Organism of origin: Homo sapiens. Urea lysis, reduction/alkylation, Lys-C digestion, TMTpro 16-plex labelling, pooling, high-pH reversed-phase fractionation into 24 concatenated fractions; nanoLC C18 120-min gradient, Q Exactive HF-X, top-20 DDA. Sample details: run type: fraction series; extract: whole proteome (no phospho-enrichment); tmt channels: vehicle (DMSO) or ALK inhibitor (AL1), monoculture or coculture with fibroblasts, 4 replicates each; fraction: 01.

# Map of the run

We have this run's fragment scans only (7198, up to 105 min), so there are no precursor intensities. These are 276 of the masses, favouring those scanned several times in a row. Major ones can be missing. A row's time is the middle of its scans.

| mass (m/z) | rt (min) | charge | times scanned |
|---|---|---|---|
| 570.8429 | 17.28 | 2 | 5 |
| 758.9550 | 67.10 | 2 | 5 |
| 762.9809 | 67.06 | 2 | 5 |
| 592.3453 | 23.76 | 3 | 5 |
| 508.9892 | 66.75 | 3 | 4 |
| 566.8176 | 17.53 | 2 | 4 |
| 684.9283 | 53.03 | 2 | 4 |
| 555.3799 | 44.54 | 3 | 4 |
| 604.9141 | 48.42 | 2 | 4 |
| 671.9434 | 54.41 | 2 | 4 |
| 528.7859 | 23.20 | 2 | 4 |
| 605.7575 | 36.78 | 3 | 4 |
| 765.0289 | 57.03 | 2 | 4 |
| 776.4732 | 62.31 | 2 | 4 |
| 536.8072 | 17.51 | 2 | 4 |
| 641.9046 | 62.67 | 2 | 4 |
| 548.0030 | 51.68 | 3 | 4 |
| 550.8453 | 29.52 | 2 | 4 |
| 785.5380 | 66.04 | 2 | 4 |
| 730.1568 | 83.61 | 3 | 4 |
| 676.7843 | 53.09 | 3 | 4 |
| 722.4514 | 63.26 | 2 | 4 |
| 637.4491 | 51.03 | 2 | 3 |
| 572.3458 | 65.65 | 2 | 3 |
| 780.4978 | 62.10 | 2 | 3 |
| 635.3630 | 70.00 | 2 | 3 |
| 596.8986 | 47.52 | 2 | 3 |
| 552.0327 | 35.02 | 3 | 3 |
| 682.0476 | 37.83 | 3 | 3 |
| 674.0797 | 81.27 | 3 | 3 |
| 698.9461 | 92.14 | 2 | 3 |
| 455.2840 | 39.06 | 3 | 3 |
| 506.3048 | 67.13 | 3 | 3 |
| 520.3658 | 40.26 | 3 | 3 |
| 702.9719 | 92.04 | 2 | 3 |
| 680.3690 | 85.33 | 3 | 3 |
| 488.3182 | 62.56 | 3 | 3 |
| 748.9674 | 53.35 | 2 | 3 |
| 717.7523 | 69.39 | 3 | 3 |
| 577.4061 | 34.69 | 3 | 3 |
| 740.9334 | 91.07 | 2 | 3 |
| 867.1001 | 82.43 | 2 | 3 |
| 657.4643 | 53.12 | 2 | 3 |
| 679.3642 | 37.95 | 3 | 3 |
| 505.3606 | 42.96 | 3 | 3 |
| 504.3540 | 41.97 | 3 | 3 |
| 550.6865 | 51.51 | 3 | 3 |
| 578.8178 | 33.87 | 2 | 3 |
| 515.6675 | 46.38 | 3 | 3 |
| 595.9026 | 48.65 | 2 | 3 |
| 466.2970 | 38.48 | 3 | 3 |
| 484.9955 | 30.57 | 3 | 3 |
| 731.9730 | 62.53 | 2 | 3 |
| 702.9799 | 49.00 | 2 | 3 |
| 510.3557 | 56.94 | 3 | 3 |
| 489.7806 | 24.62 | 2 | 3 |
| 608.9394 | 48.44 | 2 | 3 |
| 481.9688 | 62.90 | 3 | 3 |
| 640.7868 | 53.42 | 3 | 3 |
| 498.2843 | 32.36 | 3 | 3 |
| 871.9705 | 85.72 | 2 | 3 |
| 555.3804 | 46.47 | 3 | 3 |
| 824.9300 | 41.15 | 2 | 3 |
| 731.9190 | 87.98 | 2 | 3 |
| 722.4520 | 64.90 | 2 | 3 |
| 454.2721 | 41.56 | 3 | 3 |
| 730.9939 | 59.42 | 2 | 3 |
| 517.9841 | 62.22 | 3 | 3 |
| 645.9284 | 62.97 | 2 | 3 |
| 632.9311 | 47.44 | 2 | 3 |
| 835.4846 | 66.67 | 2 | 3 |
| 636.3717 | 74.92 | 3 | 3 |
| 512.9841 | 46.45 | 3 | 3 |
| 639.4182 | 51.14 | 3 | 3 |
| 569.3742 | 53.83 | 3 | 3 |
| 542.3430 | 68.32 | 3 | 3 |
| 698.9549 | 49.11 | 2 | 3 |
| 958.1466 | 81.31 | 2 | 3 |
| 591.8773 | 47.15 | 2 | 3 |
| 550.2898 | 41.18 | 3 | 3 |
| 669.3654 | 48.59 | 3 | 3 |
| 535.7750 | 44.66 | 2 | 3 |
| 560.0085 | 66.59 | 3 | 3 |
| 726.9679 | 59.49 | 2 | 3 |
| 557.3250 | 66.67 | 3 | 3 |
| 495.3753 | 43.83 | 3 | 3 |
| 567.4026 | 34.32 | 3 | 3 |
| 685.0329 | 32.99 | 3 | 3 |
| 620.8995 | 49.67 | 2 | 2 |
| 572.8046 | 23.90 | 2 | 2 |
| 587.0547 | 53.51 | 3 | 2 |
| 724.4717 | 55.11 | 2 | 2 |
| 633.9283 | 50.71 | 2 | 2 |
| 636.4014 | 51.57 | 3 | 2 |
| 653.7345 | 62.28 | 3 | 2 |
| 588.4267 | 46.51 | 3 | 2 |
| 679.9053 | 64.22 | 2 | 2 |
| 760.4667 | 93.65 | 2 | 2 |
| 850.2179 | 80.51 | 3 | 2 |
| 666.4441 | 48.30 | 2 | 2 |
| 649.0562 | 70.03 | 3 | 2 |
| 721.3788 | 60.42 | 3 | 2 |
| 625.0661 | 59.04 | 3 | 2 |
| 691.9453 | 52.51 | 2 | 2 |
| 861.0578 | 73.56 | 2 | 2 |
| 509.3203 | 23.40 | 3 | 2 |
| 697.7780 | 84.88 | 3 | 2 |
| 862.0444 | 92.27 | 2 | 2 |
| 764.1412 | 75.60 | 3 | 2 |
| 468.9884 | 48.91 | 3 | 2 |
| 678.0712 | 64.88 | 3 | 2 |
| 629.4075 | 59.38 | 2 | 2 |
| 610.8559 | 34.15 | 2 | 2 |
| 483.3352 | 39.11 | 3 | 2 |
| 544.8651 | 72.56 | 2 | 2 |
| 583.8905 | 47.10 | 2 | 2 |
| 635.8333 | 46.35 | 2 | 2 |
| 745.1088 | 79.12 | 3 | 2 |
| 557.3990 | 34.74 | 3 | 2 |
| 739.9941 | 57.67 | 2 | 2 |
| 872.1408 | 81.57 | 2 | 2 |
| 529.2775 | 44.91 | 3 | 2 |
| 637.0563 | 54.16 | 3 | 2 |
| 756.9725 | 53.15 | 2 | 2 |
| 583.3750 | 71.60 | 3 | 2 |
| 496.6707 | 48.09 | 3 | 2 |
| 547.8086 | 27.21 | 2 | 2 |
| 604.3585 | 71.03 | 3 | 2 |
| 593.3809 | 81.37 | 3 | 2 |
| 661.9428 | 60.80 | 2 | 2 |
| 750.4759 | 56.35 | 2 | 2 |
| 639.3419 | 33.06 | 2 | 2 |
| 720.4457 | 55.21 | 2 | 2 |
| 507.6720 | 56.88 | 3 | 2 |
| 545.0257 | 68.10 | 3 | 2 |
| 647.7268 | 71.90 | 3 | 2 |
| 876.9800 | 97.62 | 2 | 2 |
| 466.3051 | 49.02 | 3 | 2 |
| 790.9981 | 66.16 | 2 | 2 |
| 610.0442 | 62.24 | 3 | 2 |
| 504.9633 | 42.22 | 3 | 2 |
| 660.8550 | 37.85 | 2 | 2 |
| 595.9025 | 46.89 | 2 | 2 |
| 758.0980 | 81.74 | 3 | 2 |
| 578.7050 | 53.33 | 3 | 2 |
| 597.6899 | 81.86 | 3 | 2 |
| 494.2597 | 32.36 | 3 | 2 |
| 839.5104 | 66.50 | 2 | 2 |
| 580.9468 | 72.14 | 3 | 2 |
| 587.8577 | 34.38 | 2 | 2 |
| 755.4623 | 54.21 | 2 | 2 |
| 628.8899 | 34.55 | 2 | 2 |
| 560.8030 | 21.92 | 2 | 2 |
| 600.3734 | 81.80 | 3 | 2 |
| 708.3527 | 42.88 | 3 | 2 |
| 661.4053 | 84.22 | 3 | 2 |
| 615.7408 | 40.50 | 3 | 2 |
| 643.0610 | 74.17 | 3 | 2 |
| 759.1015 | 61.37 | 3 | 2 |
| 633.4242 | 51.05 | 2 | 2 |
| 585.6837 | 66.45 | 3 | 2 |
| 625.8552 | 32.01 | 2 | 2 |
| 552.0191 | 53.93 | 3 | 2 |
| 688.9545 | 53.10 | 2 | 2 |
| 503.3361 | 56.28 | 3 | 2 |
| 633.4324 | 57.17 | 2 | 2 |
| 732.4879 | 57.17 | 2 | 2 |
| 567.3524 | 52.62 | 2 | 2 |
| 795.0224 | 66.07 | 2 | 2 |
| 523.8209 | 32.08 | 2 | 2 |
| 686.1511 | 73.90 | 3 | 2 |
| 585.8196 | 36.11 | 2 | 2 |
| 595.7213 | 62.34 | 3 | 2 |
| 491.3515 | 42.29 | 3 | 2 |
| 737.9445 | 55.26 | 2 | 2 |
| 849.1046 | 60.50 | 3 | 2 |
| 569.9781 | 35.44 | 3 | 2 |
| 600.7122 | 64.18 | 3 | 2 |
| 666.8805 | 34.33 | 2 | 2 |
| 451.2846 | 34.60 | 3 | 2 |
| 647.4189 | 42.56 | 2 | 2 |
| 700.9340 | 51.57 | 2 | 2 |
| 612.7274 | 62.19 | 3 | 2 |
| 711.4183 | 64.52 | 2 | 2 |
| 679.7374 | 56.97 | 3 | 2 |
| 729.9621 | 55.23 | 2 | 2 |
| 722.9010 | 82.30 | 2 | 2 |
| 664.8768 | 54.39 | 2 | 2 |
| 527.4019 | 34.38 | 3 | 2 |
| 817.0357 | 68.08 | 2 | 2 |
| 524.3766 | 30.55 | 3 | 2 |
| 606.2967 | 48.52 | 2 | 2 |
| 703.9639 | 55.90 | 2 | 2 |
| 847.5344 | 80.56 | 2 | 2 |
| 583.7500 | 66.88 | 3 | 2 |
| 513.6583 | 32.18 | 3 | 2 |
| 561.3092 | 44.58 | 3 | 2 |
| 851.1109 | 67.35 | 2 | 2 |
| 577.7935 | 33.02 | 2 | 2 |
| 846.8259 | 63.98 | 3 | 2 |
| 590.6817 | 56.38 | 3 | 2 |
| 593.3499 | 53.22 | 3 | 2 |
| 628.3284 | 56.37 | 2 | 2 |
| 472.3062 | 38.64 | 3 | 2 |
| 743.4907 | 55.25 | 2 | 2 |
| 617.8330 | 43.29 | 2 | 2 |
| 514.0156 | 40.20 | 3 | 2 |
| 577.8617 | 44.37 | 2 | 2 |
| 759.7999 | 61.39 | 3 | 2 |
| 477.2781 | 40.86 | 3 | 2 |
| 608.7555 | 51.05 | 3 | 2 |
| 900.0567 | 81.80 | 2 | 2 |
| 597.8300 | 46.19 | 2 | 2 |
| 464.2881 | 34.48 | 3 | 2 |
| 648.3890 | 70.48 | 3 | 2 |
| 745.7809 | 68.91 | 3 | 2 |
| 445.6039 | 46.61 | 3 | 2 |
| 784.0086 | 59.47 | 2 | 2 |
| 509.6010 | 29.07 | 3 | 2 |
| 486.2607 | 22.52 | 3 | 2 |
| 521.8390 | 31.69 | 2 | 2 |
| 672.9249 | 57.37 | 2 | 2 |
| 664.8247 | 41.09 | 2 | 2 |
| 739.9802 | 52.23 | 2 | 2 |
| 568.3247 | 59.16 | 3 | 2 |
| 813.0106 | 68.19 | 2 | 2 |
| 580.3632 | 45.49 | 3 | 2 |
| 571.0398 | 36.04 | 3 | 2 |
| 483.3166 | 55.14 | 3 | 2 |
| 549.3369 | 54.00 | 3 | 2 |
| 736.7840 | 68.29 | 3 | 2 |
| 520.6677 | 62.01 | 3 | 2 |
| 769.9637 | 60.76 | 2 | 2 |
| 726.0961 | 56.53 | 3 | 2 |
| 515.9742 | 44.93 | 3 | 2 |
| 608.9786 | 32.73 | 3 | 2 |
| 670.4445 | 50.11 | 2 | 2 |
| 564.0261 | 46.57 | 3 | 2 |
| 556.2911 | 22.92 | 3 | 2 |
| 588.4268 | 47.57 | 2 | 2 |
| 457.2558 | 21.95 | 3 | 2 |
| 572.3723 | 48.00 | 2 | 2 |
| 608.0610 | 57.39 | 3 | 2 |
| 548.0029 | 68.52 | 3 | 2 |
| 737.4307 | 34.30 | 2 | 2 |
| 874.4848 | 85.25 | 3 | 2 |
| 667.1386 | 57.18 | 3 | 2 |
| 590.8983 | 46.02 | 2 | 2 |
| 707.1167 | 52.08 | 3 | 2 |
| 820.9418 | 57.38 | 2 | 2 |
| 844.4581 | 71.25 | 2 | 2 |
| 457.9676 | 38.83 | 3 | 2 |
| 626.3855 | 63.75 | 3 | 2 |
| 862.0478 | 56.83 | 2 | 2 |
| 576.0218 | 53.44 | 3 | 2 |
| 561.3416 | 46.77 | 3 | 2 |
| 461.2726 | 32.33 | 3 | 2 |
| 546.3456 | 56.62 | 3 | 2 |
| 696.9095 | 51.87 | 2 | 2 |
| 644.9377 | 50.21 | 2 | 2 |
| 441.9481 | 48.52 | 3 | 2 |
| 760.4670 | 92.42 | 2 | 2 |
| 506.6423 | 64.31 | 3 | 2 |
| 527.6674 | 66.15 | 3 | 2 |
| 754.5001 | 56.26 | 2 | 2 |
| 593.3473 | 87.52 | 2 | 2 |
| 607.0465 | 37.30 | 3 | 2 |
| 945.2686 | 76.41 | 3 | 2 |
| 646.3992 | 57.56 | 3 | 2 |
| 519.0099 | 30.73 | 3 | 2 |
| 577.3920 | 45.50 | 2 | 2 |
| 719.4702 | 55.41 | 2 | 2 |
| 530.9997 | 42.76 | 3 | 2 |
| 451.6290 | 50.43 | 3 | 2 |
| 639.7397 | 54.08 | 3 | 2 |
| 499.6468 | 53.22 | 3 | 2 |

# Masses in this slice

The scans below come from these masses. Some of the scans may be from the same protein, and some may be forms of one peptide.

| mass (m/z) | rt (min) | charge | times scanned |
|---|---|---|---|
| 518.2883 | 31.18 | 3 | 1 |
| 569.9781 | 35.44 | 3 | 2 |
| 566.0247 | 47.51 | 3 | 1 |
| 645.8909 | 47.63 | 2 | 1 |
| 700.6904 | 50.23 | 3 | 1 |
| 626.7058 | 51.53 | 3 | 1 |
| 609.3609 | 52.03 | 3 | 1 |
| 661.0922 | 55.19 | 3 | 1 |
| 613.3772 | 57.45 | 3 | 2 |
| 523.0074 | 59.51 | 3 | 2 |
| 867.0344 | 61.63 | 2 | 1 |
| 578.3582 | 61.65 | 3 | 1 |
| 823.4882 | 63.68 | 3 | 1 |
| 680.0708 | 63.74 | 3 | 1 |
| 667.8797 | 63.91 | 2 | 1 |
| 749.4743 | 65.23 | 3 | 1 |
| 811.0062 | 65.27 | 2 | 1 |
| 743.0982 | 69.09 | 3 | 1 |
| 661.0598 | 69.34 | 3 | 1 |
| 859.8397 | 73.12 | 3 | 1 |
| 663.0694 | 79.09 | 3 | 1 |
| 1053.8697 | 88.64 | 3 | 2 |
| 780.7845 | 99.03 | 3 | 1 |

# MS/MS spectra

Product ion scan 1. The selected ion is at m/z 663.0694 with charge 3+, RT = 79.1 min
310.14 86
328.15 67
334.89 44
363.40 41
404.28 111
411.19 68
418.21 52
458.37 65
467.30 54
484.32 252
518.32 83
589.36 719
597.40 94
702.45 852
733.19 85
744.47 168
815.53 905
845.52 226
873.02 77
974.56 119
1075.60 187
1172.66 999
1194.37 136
Proposed sequence: [+304.2071]-VNALLPTETFIPVIR
Certainty: 0.99
Protein: HEAT repeat-containing protein 1 (HEATR1, Q9H583)
Peak labels:
* 310.14 = int PTE-H2O
* 328.15 = int PTE
* 404.28 = b(1)
* 467.30 = y(4)-NH3
* 484.32 = y(4)
* 518.32 = b(2)
* 589.36 = b(3)
* 597.40 = y(5)
* 702.45 = b(4)
* 744.47 = y(6)
* 815.53 = b(5)
* 845.52 = y(7)
* 974.56 = y(8)
* 1075.60 = y(9)
* 1172.66 = y(10)

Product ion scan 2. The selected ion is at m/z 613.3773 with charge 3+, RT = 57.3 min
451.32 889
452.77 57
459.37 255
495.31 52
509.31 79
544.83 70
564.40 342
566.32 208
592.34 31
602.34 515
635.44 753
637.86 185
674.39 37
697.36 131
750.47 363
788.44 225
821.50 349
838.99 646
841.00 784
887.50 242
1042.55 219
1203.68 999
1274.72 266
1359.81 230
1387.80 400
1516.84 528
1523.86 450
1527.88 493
Proposed sequence: [+304.2071]-VRMNVLADALK[+304.2071]
Certainty: 0.99
Protein: Small ribosomal subunit protein uS8 (RPS15A, P62244)
Peak labels:
* 451.32 = y(1)
* 452.77 = b(5)^2
* 509.31 = b(6)^2
* 544.83 = b(7)^2
* 564.40 = y(2)
* 602.34 = b(8)^2
* 635.44 = y(3)
* 637.86 = b(9)^2
* 674.39 = b(3)-NH3
* 750.47 = y(4)
* 788.44 = b(4)-NH3
* 821.50 = y(5)
* 887.50 = b(5)-NH3
* 1203.68 = b(8)
* 1274.72 = b(9)
* 1359.81 = a(10)
* 1387.80 = b(10)

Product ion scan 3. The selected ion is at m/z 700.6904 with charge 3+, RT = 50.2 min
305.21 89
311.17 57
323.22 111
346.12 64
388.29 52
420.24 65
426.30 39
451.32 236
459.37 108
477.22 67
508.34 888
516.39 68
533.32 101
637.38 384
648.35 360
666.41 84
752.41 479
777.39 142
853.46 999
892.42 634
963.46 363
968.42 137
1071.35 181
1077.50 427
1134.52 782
Proposed sequence: [+304.2071]-DLDEDANGITDEGK[+304.2071]
Certainty: 0.99
Protein: Deoxynucleotidyltransferase terminal-interacting protein 2 (DNTTIP2, Q5QJE6)
Peak labels:
* 305.21 = whole tag
* 346.12 = int TDE
* 420.24 = b(1)
* 451.32 = y(1)
* 508.34 = y(2)
* 533.32 = b(2)
* 637.38 = y(3)
* 648.35 = b(3)
* 752.41 = y(4)
* 777.39 = b(4)
* 853.46 = y(5)
* 892.42 = b(5)
* 963.46 = b(6)
* 1077.50 = b(7)
* 1134.52 = b(8)

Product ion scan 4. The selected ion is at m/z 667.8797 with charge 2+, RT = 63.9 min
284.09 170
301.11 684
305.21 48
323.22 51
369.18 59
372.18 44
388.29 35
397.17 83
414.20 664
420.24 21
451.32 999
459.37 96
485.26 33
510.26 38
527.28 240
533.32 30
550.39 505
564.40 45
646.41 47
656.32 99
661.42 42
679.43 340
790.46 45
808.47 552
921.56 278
Proposed sequence: no reliable match

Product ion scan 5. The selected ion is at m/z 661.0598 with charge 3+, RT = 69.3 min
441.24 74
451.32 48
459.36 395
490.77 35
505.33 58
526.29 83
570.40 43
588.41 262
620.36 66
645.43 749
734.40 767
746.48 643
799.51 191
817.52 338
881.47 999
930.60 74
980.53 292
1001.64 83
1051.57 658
Proposed sequence: [+304.2071]-ITANILAVSGGDNK[+304.2071]
Certainty: 0.65
Protein: Protein SEC13 homolog (SEC13, P55735), if the peptide is right
Peak labels:
* 441.24 = y(6)^2
* 451.32 = y(1)
* 490.77 = y(7)^2
* 526.29 = y(8)^2
* 799.51 = b(5)-H2O
* 817.52 = b(5)
* 881.47 = y(6)
* 930.60 = b(6)
* 980.53 = y(7)
* 1001.64 = b(7)
* 1051.57 = y(8)

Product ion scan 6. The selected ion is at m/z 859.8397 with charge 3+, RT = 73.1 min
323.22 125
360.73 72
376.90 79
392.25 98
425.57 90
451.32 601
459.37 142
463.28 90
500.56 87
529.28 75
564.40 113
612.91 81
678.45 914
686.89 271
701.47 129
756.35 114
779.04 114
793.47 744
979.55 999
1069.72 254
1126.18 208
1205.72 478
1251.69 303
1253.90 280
Proposed sequence: [+304.2071]-SAIARQGGLVDLLWDGGLK[+304.2071]
Certainty: 0.90
Protein: Glycerol-3-phosphate acyltransferase 4 (GPAT4, Q86UL3)
Peak labels:
* 392.25 = b(1)
* 451.32 = y(1)
* 463.28 = b(2)
* 564.40 = y(2)
* 678.45 = y(4)
* 686.89 = b(11)^2
* 793.47 = y(5)
* 979.55 = y(6)
* 1205.72 = y(8)

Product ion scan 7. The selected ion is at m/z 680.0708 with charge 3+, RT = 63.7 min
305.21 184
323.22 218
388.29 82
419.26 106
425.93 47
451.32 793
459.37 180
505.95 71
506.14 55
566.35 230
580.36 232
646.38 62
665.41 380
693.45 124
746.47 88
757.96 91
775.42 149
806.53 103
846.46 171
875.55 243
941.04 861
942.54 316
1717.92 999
Proposed sequence: [+304.2071]-NINEAMRVLIEK[+304.2071]
Certainty: 0.99
Protein: Ras-related protein Rab-7L1 (RAB29, O14966)
Peak labels:
* 305.21 = whole tag
* 419.26 = b(1)
* 451.32 = y(1)
* 580.36 = y(2)
* 646.38 = b(3)
* 693.45 = y(3)
* 775.42 = b(4)
* 806.53 = y(4)
* 846.46 = b(5)

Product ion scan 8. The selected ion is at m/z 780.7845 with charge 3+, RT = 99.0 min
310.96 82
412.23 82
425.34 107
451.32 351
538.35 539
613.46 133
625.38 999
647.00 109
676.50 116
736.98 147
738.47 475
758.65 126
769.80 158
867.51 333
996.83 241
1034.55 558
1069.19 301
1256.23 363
Proposed sequence: [+304.2071]-EVMLDAALALAAEISSK[+304.2071]
Certainty: 0.90
Protein: Delta(3,5)-Delta(2,4)-dienoyl-CoA isomerase, mitochondrial (ECH1, Q13011)
Peak labels:
* 451.32 = y(1)
* 538.35 = y(2)
* 625.38 = y(3)
* 738.47 = y(4)
* 867.51 = y(5)
* 1034.55 = b(7)

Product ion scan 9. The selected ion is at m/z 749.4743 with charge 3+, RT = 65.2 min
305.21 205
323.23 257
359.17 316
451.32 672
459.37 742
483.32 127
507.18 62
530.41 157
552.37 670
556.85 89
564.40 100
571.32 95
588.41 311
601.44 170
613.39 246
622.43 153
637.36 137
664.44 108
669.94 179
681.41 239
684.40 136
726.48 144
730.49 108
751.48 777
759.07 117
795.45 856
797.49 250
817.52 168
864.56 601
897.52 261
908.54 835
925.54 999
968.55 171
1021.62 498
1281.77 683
Proposed sequence: [+304.2071]-K[+304.2071]LDFIILNETK[+304.2071]
Certainty: 0.90
Protein: Dipeptidyl peptidase 4 (DPP4, P27487)
Peak labels:
* 305.21 = whole tag
* 451.32 = y(1)
* 483.32 = b(3)^2
* 552.37 = y(2)
* 556.85 = b(4)^2
* 613.39 = b(5)^2
* 669.94 = b(6)^2
* 681.41 = y(3)
* 726.48 = b(7)^2
* 795.45 = y(4)
* 908.54 = y(5)
* 1021.62 = y(6)
* 1281.77 = y(8)

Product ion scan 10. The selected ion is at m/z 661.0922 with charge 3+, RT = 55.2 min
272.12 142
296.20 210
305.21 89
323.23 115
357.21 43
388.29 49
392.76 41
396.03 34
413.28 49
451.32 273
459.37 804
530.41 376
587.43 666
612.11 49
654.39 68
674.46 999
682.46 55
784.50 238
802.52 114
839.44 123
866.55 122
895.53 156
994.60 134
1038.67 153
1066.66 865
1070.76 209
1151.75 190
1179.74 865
Proposed sequence: unassigned

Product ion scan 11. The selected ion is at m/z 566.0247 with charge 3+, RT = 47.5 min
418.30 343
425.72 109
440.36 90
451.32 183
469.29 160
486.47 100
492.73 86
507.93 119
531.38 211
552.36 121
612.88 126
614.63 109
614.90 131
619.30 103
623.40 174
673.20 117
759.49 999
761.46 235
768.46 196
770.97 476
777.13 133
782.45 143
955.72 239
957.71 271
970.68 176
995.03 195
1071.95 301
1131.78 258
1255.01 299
Proposed sequence: [+304.2071]-LILDSARATK[+304.2071]
Certainty: 0.99
Protein: Transketolase (TKT, P29401)
Peak labels:
* 418.30 = b(1)
* 451.32 = y(1)
* 469.29 = y(6)^2
* 531.38 = b(2)
* 552.36 = y(2)
* 623.40 = y(3)
* 759.49 = b(4)

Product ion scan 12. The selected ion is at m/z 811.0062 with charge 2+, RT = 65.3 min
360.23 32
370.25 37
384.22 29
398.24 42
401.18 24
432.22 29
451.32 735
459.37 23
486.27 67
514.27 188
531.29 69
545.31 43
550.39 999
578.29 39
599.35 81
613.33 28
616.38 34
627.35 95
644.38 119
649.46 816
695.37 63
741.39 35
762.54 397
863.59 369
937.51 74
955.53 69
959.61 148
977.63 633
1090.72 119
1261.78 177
Proposed sequence: VFIGNLNTLVVK[+304.2071]
Certainty: 0.99
Protein: Heterogeneous nuclear ribonucleoproteins C1/C2 (HNRNPC, P07910) (or a close relative)
Peak labels:
* 360.23 = b(3)
* 398.24 = int IGNL
* 432.22 = int FIGN
* 451.32 = y(1)
* 514.27 = b(5)-NH3
* 531.29 = b(5)
* 550.39 = y(2)
* 616.38 = a(6)
* 627.35 = b(6)-NH3
* 644.38 = b(6)
* 649.46 = y(3)
* 741.39 = b(7)-NH3
* 762.54 = y(4)
* 863.59 = y(5)
* 955.53 = b(9)-NH3
* 959.61 = y(6)-H2O
* 977.63 = y(6)
* 1090.72 = y(7)
* 1261.78 = y(9)

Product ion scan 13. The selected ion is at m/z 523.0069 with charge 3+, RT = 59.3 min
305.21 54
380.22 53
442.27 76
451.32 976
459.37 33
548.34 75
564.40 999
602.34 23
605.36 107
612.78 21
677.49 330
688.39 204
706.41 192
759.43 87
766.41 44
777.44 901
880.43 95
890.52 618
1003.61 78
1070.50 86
Proposed sequence: [+304.2071]-SGVGTALLLK[+304.2071]
Certainty: 0.99
Protein: Transferrin receptor protein 1 (TFRC, P02786)
Peak labels:
* 305.21 = whole tag
* 451.32 = y(1)
* 548.34 = b(3)
* 564.40 = y(2)
* 605.36 = b(4)
* 677.49 = y(3)
* 688.39 = b(5)-H2O
* 706.41 = b(5)
* 759.43 = b(6)-H2O
* 777.44 = b(6)
* 890.52 = b(7)
* 1003.61 = b(8)

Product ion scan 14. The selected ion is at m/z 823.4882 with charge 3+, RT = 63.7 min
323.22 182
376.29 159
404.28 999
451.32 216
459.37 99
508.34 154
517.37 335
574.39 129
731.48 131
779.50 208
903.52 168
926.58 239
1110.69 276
Proposed sequence: [+304.2071]-VIGNQSLVNELAFTARK[+304.2071]
Certainty: 0.99
Protein: Delta(3,5)-Delta(2,4)-dienoyl-CoA isomerase, mitochondrial (ECH1, Q13011)
Peak labels:
* 376.29 = a(1)
* 404.28 = b(1)
* 451.32 = y(1)
* 517.37 = b(2)
* 574.39 = b(3)
* 779.50 = y(4)
* 903.52 = b(6)
* 926.58 = y(5)
* 1110.69 = y(7)

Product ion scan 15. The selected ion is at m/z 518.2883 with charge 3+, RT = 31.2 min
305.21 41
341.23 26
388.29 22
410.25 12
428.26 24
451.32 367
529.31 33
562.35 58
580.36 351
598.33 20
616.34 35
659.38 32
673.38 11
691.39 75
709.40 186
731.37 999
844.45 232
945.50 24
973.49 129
Proposed sequence: RLASTSDIEEK[+304.2071]
Certainty: 0.99
Protein: Protein phosphatase 1 regulatory subunit 12A (PPP1R12A, O14974)
Peak labels:
* 305.21 = whole tag
* 341.23 = b(3)
* 410.25 = b(4)-H2O
* 428.26 = b(4)
* 451.32 = y(1)
* 529.31 = b(5)
* 562.35 = y(2)-H2O
* 580.36 = y(2)
* 598.33 = b(6)-H2O
* 616.34 = b(6)
* 691.39 = y(3)-H2O
* 709.40 = y(3)
* 731.37 = b(7)
* 844.45 = b(8)
* 945.50 = a(9)
* 973.49 = b(9)

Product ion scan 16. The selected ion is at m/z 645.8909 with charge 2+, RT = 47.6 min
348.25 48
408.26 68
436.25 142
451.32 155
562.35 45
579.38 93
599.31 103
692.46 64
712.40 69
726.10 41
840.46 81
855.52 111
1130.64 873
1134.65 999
Proposed sequence: [+42.0106]-ERASLIQK[+304.2071]
Certainty: 0.90
Protein: 14-3-3 protein sigma (SFN, P31947)
Peak labels:
* 451.32 = y(1)
* 562.35 = y(2)-NH3
* 579.38 = y(2)
* 599.31 = b(5)
* 692.46 = y(3)
* 712.40 = b(6)
* 840.46 = b(7)

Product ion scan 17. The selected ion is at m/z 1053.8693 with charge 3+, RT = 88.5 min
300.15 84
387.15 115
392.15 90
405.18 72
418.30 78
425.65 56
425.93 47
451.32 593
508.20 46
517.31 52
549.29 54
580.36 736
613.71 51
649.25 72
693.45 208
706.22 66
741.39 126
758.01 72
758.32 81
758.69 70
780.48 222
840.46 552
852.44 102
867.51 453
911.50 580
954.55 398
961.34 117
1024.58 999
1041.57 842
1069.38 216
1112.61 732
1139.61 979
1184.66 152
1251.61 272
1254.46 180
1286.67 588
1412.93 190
Proposed sequence: no confident match

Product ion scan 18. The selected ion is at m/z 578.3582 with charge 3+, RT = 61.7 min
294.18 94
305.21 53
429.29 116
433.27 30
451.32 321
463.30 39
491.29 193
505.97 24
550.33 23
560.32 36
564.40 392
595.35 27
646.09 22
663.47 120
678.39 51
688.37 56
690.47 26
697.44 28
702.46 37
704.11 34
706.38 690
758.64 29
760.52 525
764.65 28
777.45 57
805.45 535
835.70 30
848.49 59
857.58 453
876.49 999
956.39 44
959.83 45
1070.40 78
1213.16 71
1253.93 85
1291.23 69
Proposed sequence: [+304.2071]-WSQVAPPVLK[+304.2071]
Certainty: 0.99
Protein: ER membrane protein complex subunit 1 (EMC1, Q8N766)
Peak labels:
* 294.18 = int PPV
* 305.21 = whole tag
* 429.29 = y(5)^2
* 451.32 = y(1)
* 463.30 = a(1)
* 491.29 = b(1)
* 550.33 = a(2)
* 560.32 = b(2)-H2O
* 564.40 = y(2)
* 663.47 = y(3)
* 678.39 = a(3)
* 688.37 = b(3)-H2O
* 706.38 = b(3)
* 760.52 = y(4)
* 777.45 = a(4)
* 805.45 = b(4)
* 848.49 = a(5)
* 857.58 = y(5)
* 876.49 = b(5)

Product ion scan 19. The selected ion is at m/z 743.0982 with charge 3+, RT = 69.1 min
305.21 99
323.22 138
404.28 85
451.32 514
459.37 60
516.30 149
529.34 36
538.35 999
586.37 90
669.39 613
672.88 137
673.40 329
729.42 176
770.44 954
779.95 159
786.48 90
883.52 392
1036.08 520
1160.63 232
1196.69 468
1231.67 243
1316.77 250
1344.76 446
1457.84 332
Proposed sequence: [+304.2071]-VIRGWDEALLTMSK[+304.2071]
Certainty: 0.99
Protein: Peptidyl-prolyl cis-trans isomerase FKBP3 (FKBP3, Q00688)
Peak labels:
* 305.21 = whole tag
* 404.28 = b(1)
* 451.32 = y(1)
* 516.30 = b(6)^2
* 538.35 = y(2)
* 669.39 = y(3)
* 672.88 = b(9)^2
* 729.42 = b(10)^2
* 770.44 = y(4)
* 779.95 = b(11)^2
* 883.52 = y(5)
* 1160.63 = b(7)
* 1196.69 = y(8)
* 1231.67 = b(8)
* 1344.76 = b(9)
* 1457.84 = b(10)

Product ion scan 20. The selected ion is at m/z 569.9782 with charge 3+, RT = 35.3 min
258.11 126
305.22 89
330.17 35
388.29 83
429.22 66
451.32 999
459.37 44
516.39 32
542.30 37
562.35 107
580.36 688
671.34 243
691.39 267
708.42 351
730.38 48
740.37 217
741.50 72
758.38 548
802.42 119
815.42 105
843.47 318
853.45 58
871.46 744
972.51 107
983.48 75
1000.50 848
Proposed sequence: NASRIESLEQEK[+304.2071]
Certainty: 0.99
Protein: Protein phosphatase 1 regulatory subunit 12A (PPP1R12A, O14974)
Peak labels:
* 258.11 = int EQ
* 305.22 = whole tag
* 330.17 = int IES
* 429.22 = b(4)
* 451.32 = y(1)
* 542.30 = b(5)
* 562.35 = y(2)-H2O
* 580.36 = y(2)
* 671.34 = b(6)
* 691.39 = y(3)-NH3
* 708.42 = y(3)
* 730.38 = a(7)
* 740.37 = b(7)-H2O
* 758.38 = b(7)
* 843.47 = a(8)
* 853.45 = b(8)-H2O
* 871.46 = b(8)
* 972.51 = a(9)
* 983.48 = b(9)-NH3
* 1000.50 = b(9)

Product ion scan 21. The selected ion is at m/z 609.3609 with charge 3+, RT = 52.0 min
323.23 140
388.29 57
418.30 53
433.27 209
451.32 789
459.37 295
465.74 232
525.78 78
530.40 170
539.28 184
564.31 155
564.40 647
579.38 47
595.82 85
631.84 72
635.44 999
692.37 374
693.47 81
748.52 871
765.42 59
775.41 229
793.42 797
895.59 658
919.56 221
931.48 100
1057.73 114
Proposed sequence: [+304.2071]-QMQTHFLALK[+304.2071] selected as M+1
Certainty: 0.99
Protein: Uveal autoantigen with coiled-coil domains and ankyrin repeats (UACA, Q9BZF9)
Peak labels:
* 433.27 = b(1)
* 451.32 = y(1)
* 465.74 = b(5)^2
* 539.28 = b(6)^2
* 564.31 = b(2)
* 564.40 = y(2)
* 595.82 = b(7)^2
* 635.44 = y(3)
* 692.37 = b(3)
* 748.52 = y(4)
* 765.42 = a(4)
* 775.41 = b(4)-H2O
* 793.42 = b(4)
* 895.59 = y(5)

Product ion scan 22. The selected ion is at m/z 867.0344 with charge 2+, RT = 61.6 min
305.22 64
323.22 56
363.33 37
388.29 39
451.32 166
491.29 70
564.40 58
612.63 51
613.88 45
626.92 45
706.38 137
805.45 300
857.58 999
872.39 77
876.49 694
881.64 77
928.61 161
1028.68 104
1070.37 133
The same neutral mass as scan 18, in a different charge state and at about the same time. Shared peaks include scan 18's b(1), b(3), b(4), b(5), y(1), y(2) and y(5).
Proposed sequence: [+304.2071]-WSQVAPPVLK[+304.2071]
Certainty: 0.99
Protein: ER membrane protein complex subunit 1 (EMC1, Q8N766)
Peak labels:
* 305.22 = whole tag
* 451.32 = y(1)
* 491.29 = b(1)
* 564.40 = y(2)
* 706.38 = b(3)
* 805.45 = b(4)
* 857.58 = y(5)
* 876.49 = b(5)
* 928.61 = y(6)

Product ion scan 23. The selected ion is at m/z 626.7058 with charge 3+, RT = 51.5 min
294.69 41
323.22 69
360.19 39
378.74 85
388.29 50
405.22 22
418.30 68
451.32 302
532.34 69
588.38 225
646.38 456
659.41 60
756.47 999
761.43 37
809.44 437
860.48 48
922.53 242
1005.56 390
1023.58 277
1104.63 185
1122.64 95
Proposed sequence: [+304.2071]-INNYLTVPAHK[+304.2071]
Certainty: 0.99
Protein: Sodium/hydrogen exchanger 1 (SLC9A1, P19634)
Peak labels:
* 294.69 = y(2)^2
* 378.74 = y(4)^2
* 405.22 = int VPAH
* 418.30 = b(1)
* 451.32 = y(1)
* 532.34 = b(2)
* 588.38 = y(2)
* 646.38 = b(3)
* 659.41 = y(3)
* 756.47 = y(4)
* 809.44 = b(4)
* 922.53 = b(5)
* 1005.56 = b(6)-H2O
* 1023.58 = b(6)
* 1104.63 = b(7)-H2O
* 1122.64 = b(7)

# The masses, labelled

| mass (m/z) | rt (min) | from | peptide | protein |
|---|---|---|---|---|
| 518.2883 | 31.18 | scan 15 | RLASTSDIEEK[+304.2071] | PPP1R12A |
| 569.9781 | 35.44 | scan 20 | NASRIESLEQEK[+304.2071] | PPP1R12A |
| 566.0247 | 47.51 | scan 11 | [+304.2071]-LILDSARATK[+304.2071] | TKT |
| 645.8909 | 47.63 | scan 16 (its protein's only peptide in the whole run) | [+42.0106]-ERASLIQK[+304.2071] | SFN (rests on one peptide) |
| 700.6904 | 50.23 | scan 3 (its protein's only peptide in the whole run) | [+304.2071]-DLDEDANGITDEGK[+304.2071] | DNTTIP2 (rests on one peptide) |
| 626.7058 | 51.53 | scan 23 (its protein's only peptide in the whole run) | [+304.2071]-INNYLTVPAHK[+304.2071] | SLC9A1 (rests on one peptide) |
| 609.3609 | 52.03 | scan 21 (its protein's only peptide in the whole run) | [+304.2071]-QMQTHFLALK[+304.2071] selected as M+1 | UACA (rests on one peptide) |
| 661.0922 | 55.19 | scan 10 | not assigned | - |
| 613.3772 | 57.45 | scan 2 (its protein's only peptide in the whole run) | [+304.2071]-VRMNVLADALK[+304.2071] | RPS15A (rests on one peptide) |
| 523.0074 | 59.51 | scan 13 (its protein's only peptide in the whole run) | [+304.2071]-SGVGTALLLK[+304.2071] | TFRC (rests on one peptide) |
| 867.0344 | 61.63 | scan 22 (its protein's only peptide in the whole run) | [+304.2071]-WSQVAPPVLK[+304.2071] | EMC1 (rests on one peptide) |
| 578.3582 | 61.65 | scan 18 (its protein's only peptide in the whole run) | [+304.2071]-WSQVAPPVLK[+304.2071] | EMC1 (rests on one peptide) |
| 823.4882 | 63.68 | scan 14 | [+304.2071]-VIGNQSLVNELAFTARK[+304.2071] | ECH1 |
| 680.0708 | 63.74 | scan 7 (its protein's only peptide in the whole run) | [+304.2071]-NINEAMRVLIEK[+304.2071] | RAB29 (rests on one peptide) |
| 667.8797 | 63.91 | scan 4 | not assigned | - |
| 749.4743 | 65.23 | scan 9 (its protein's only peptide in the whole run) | [+304.2071]-K[+304.2071]LDFIILNETK[+304.2071] | DPP4 (rests on one peptide) |
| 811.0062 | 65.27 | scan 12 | VFIGNLNTLVVK[+304.2071] | HNRNPC (or a close relative) |
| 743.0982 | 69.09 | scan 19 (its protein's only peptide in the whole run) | [+304.2071]-VIRGWDEALLTMSK[+304.2071] | FKBP3 (rests on one peptide) |
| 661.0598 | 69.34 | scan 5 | [+304.2071]-ITANILAVSGGDNK[+304.2071] (uncertain) | SEC13, if the peptide is right |
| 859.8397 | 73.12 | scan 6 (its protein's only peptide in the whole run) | [+304.2071]-SAIARQGGLVDLLWDGGLK[+304.2071] | GPAT4 (rests on one peptide) |
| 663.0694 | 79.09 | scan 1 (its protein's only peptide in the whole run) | [+304.2071]-VNALLPTETFIPVIR | HEATR1 (rests on one peptide) |
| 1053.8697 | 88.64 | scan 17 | not assigned | - |
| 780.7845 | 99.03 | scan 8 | [+304.2071]-EVMLDAALALAAEISSK[+304.2071] | ECH1 |

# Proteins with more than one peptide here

- Scans 8 and 14: 2 peptides of Delta(3,5)-Delta(2,4)-dienoyl-CoA isomerase, mitochondrial (ECH1, Q13011). These scans cover residues 215-231 and 251-267 of its 328 residues.
- Scans 15 and 20: 2 peptides of Protein phosphatase 1 regulatory subunit 12A (PPP1R12A, O14974). These scans cover residues 330-341 and 504-514 of its 1030 residues.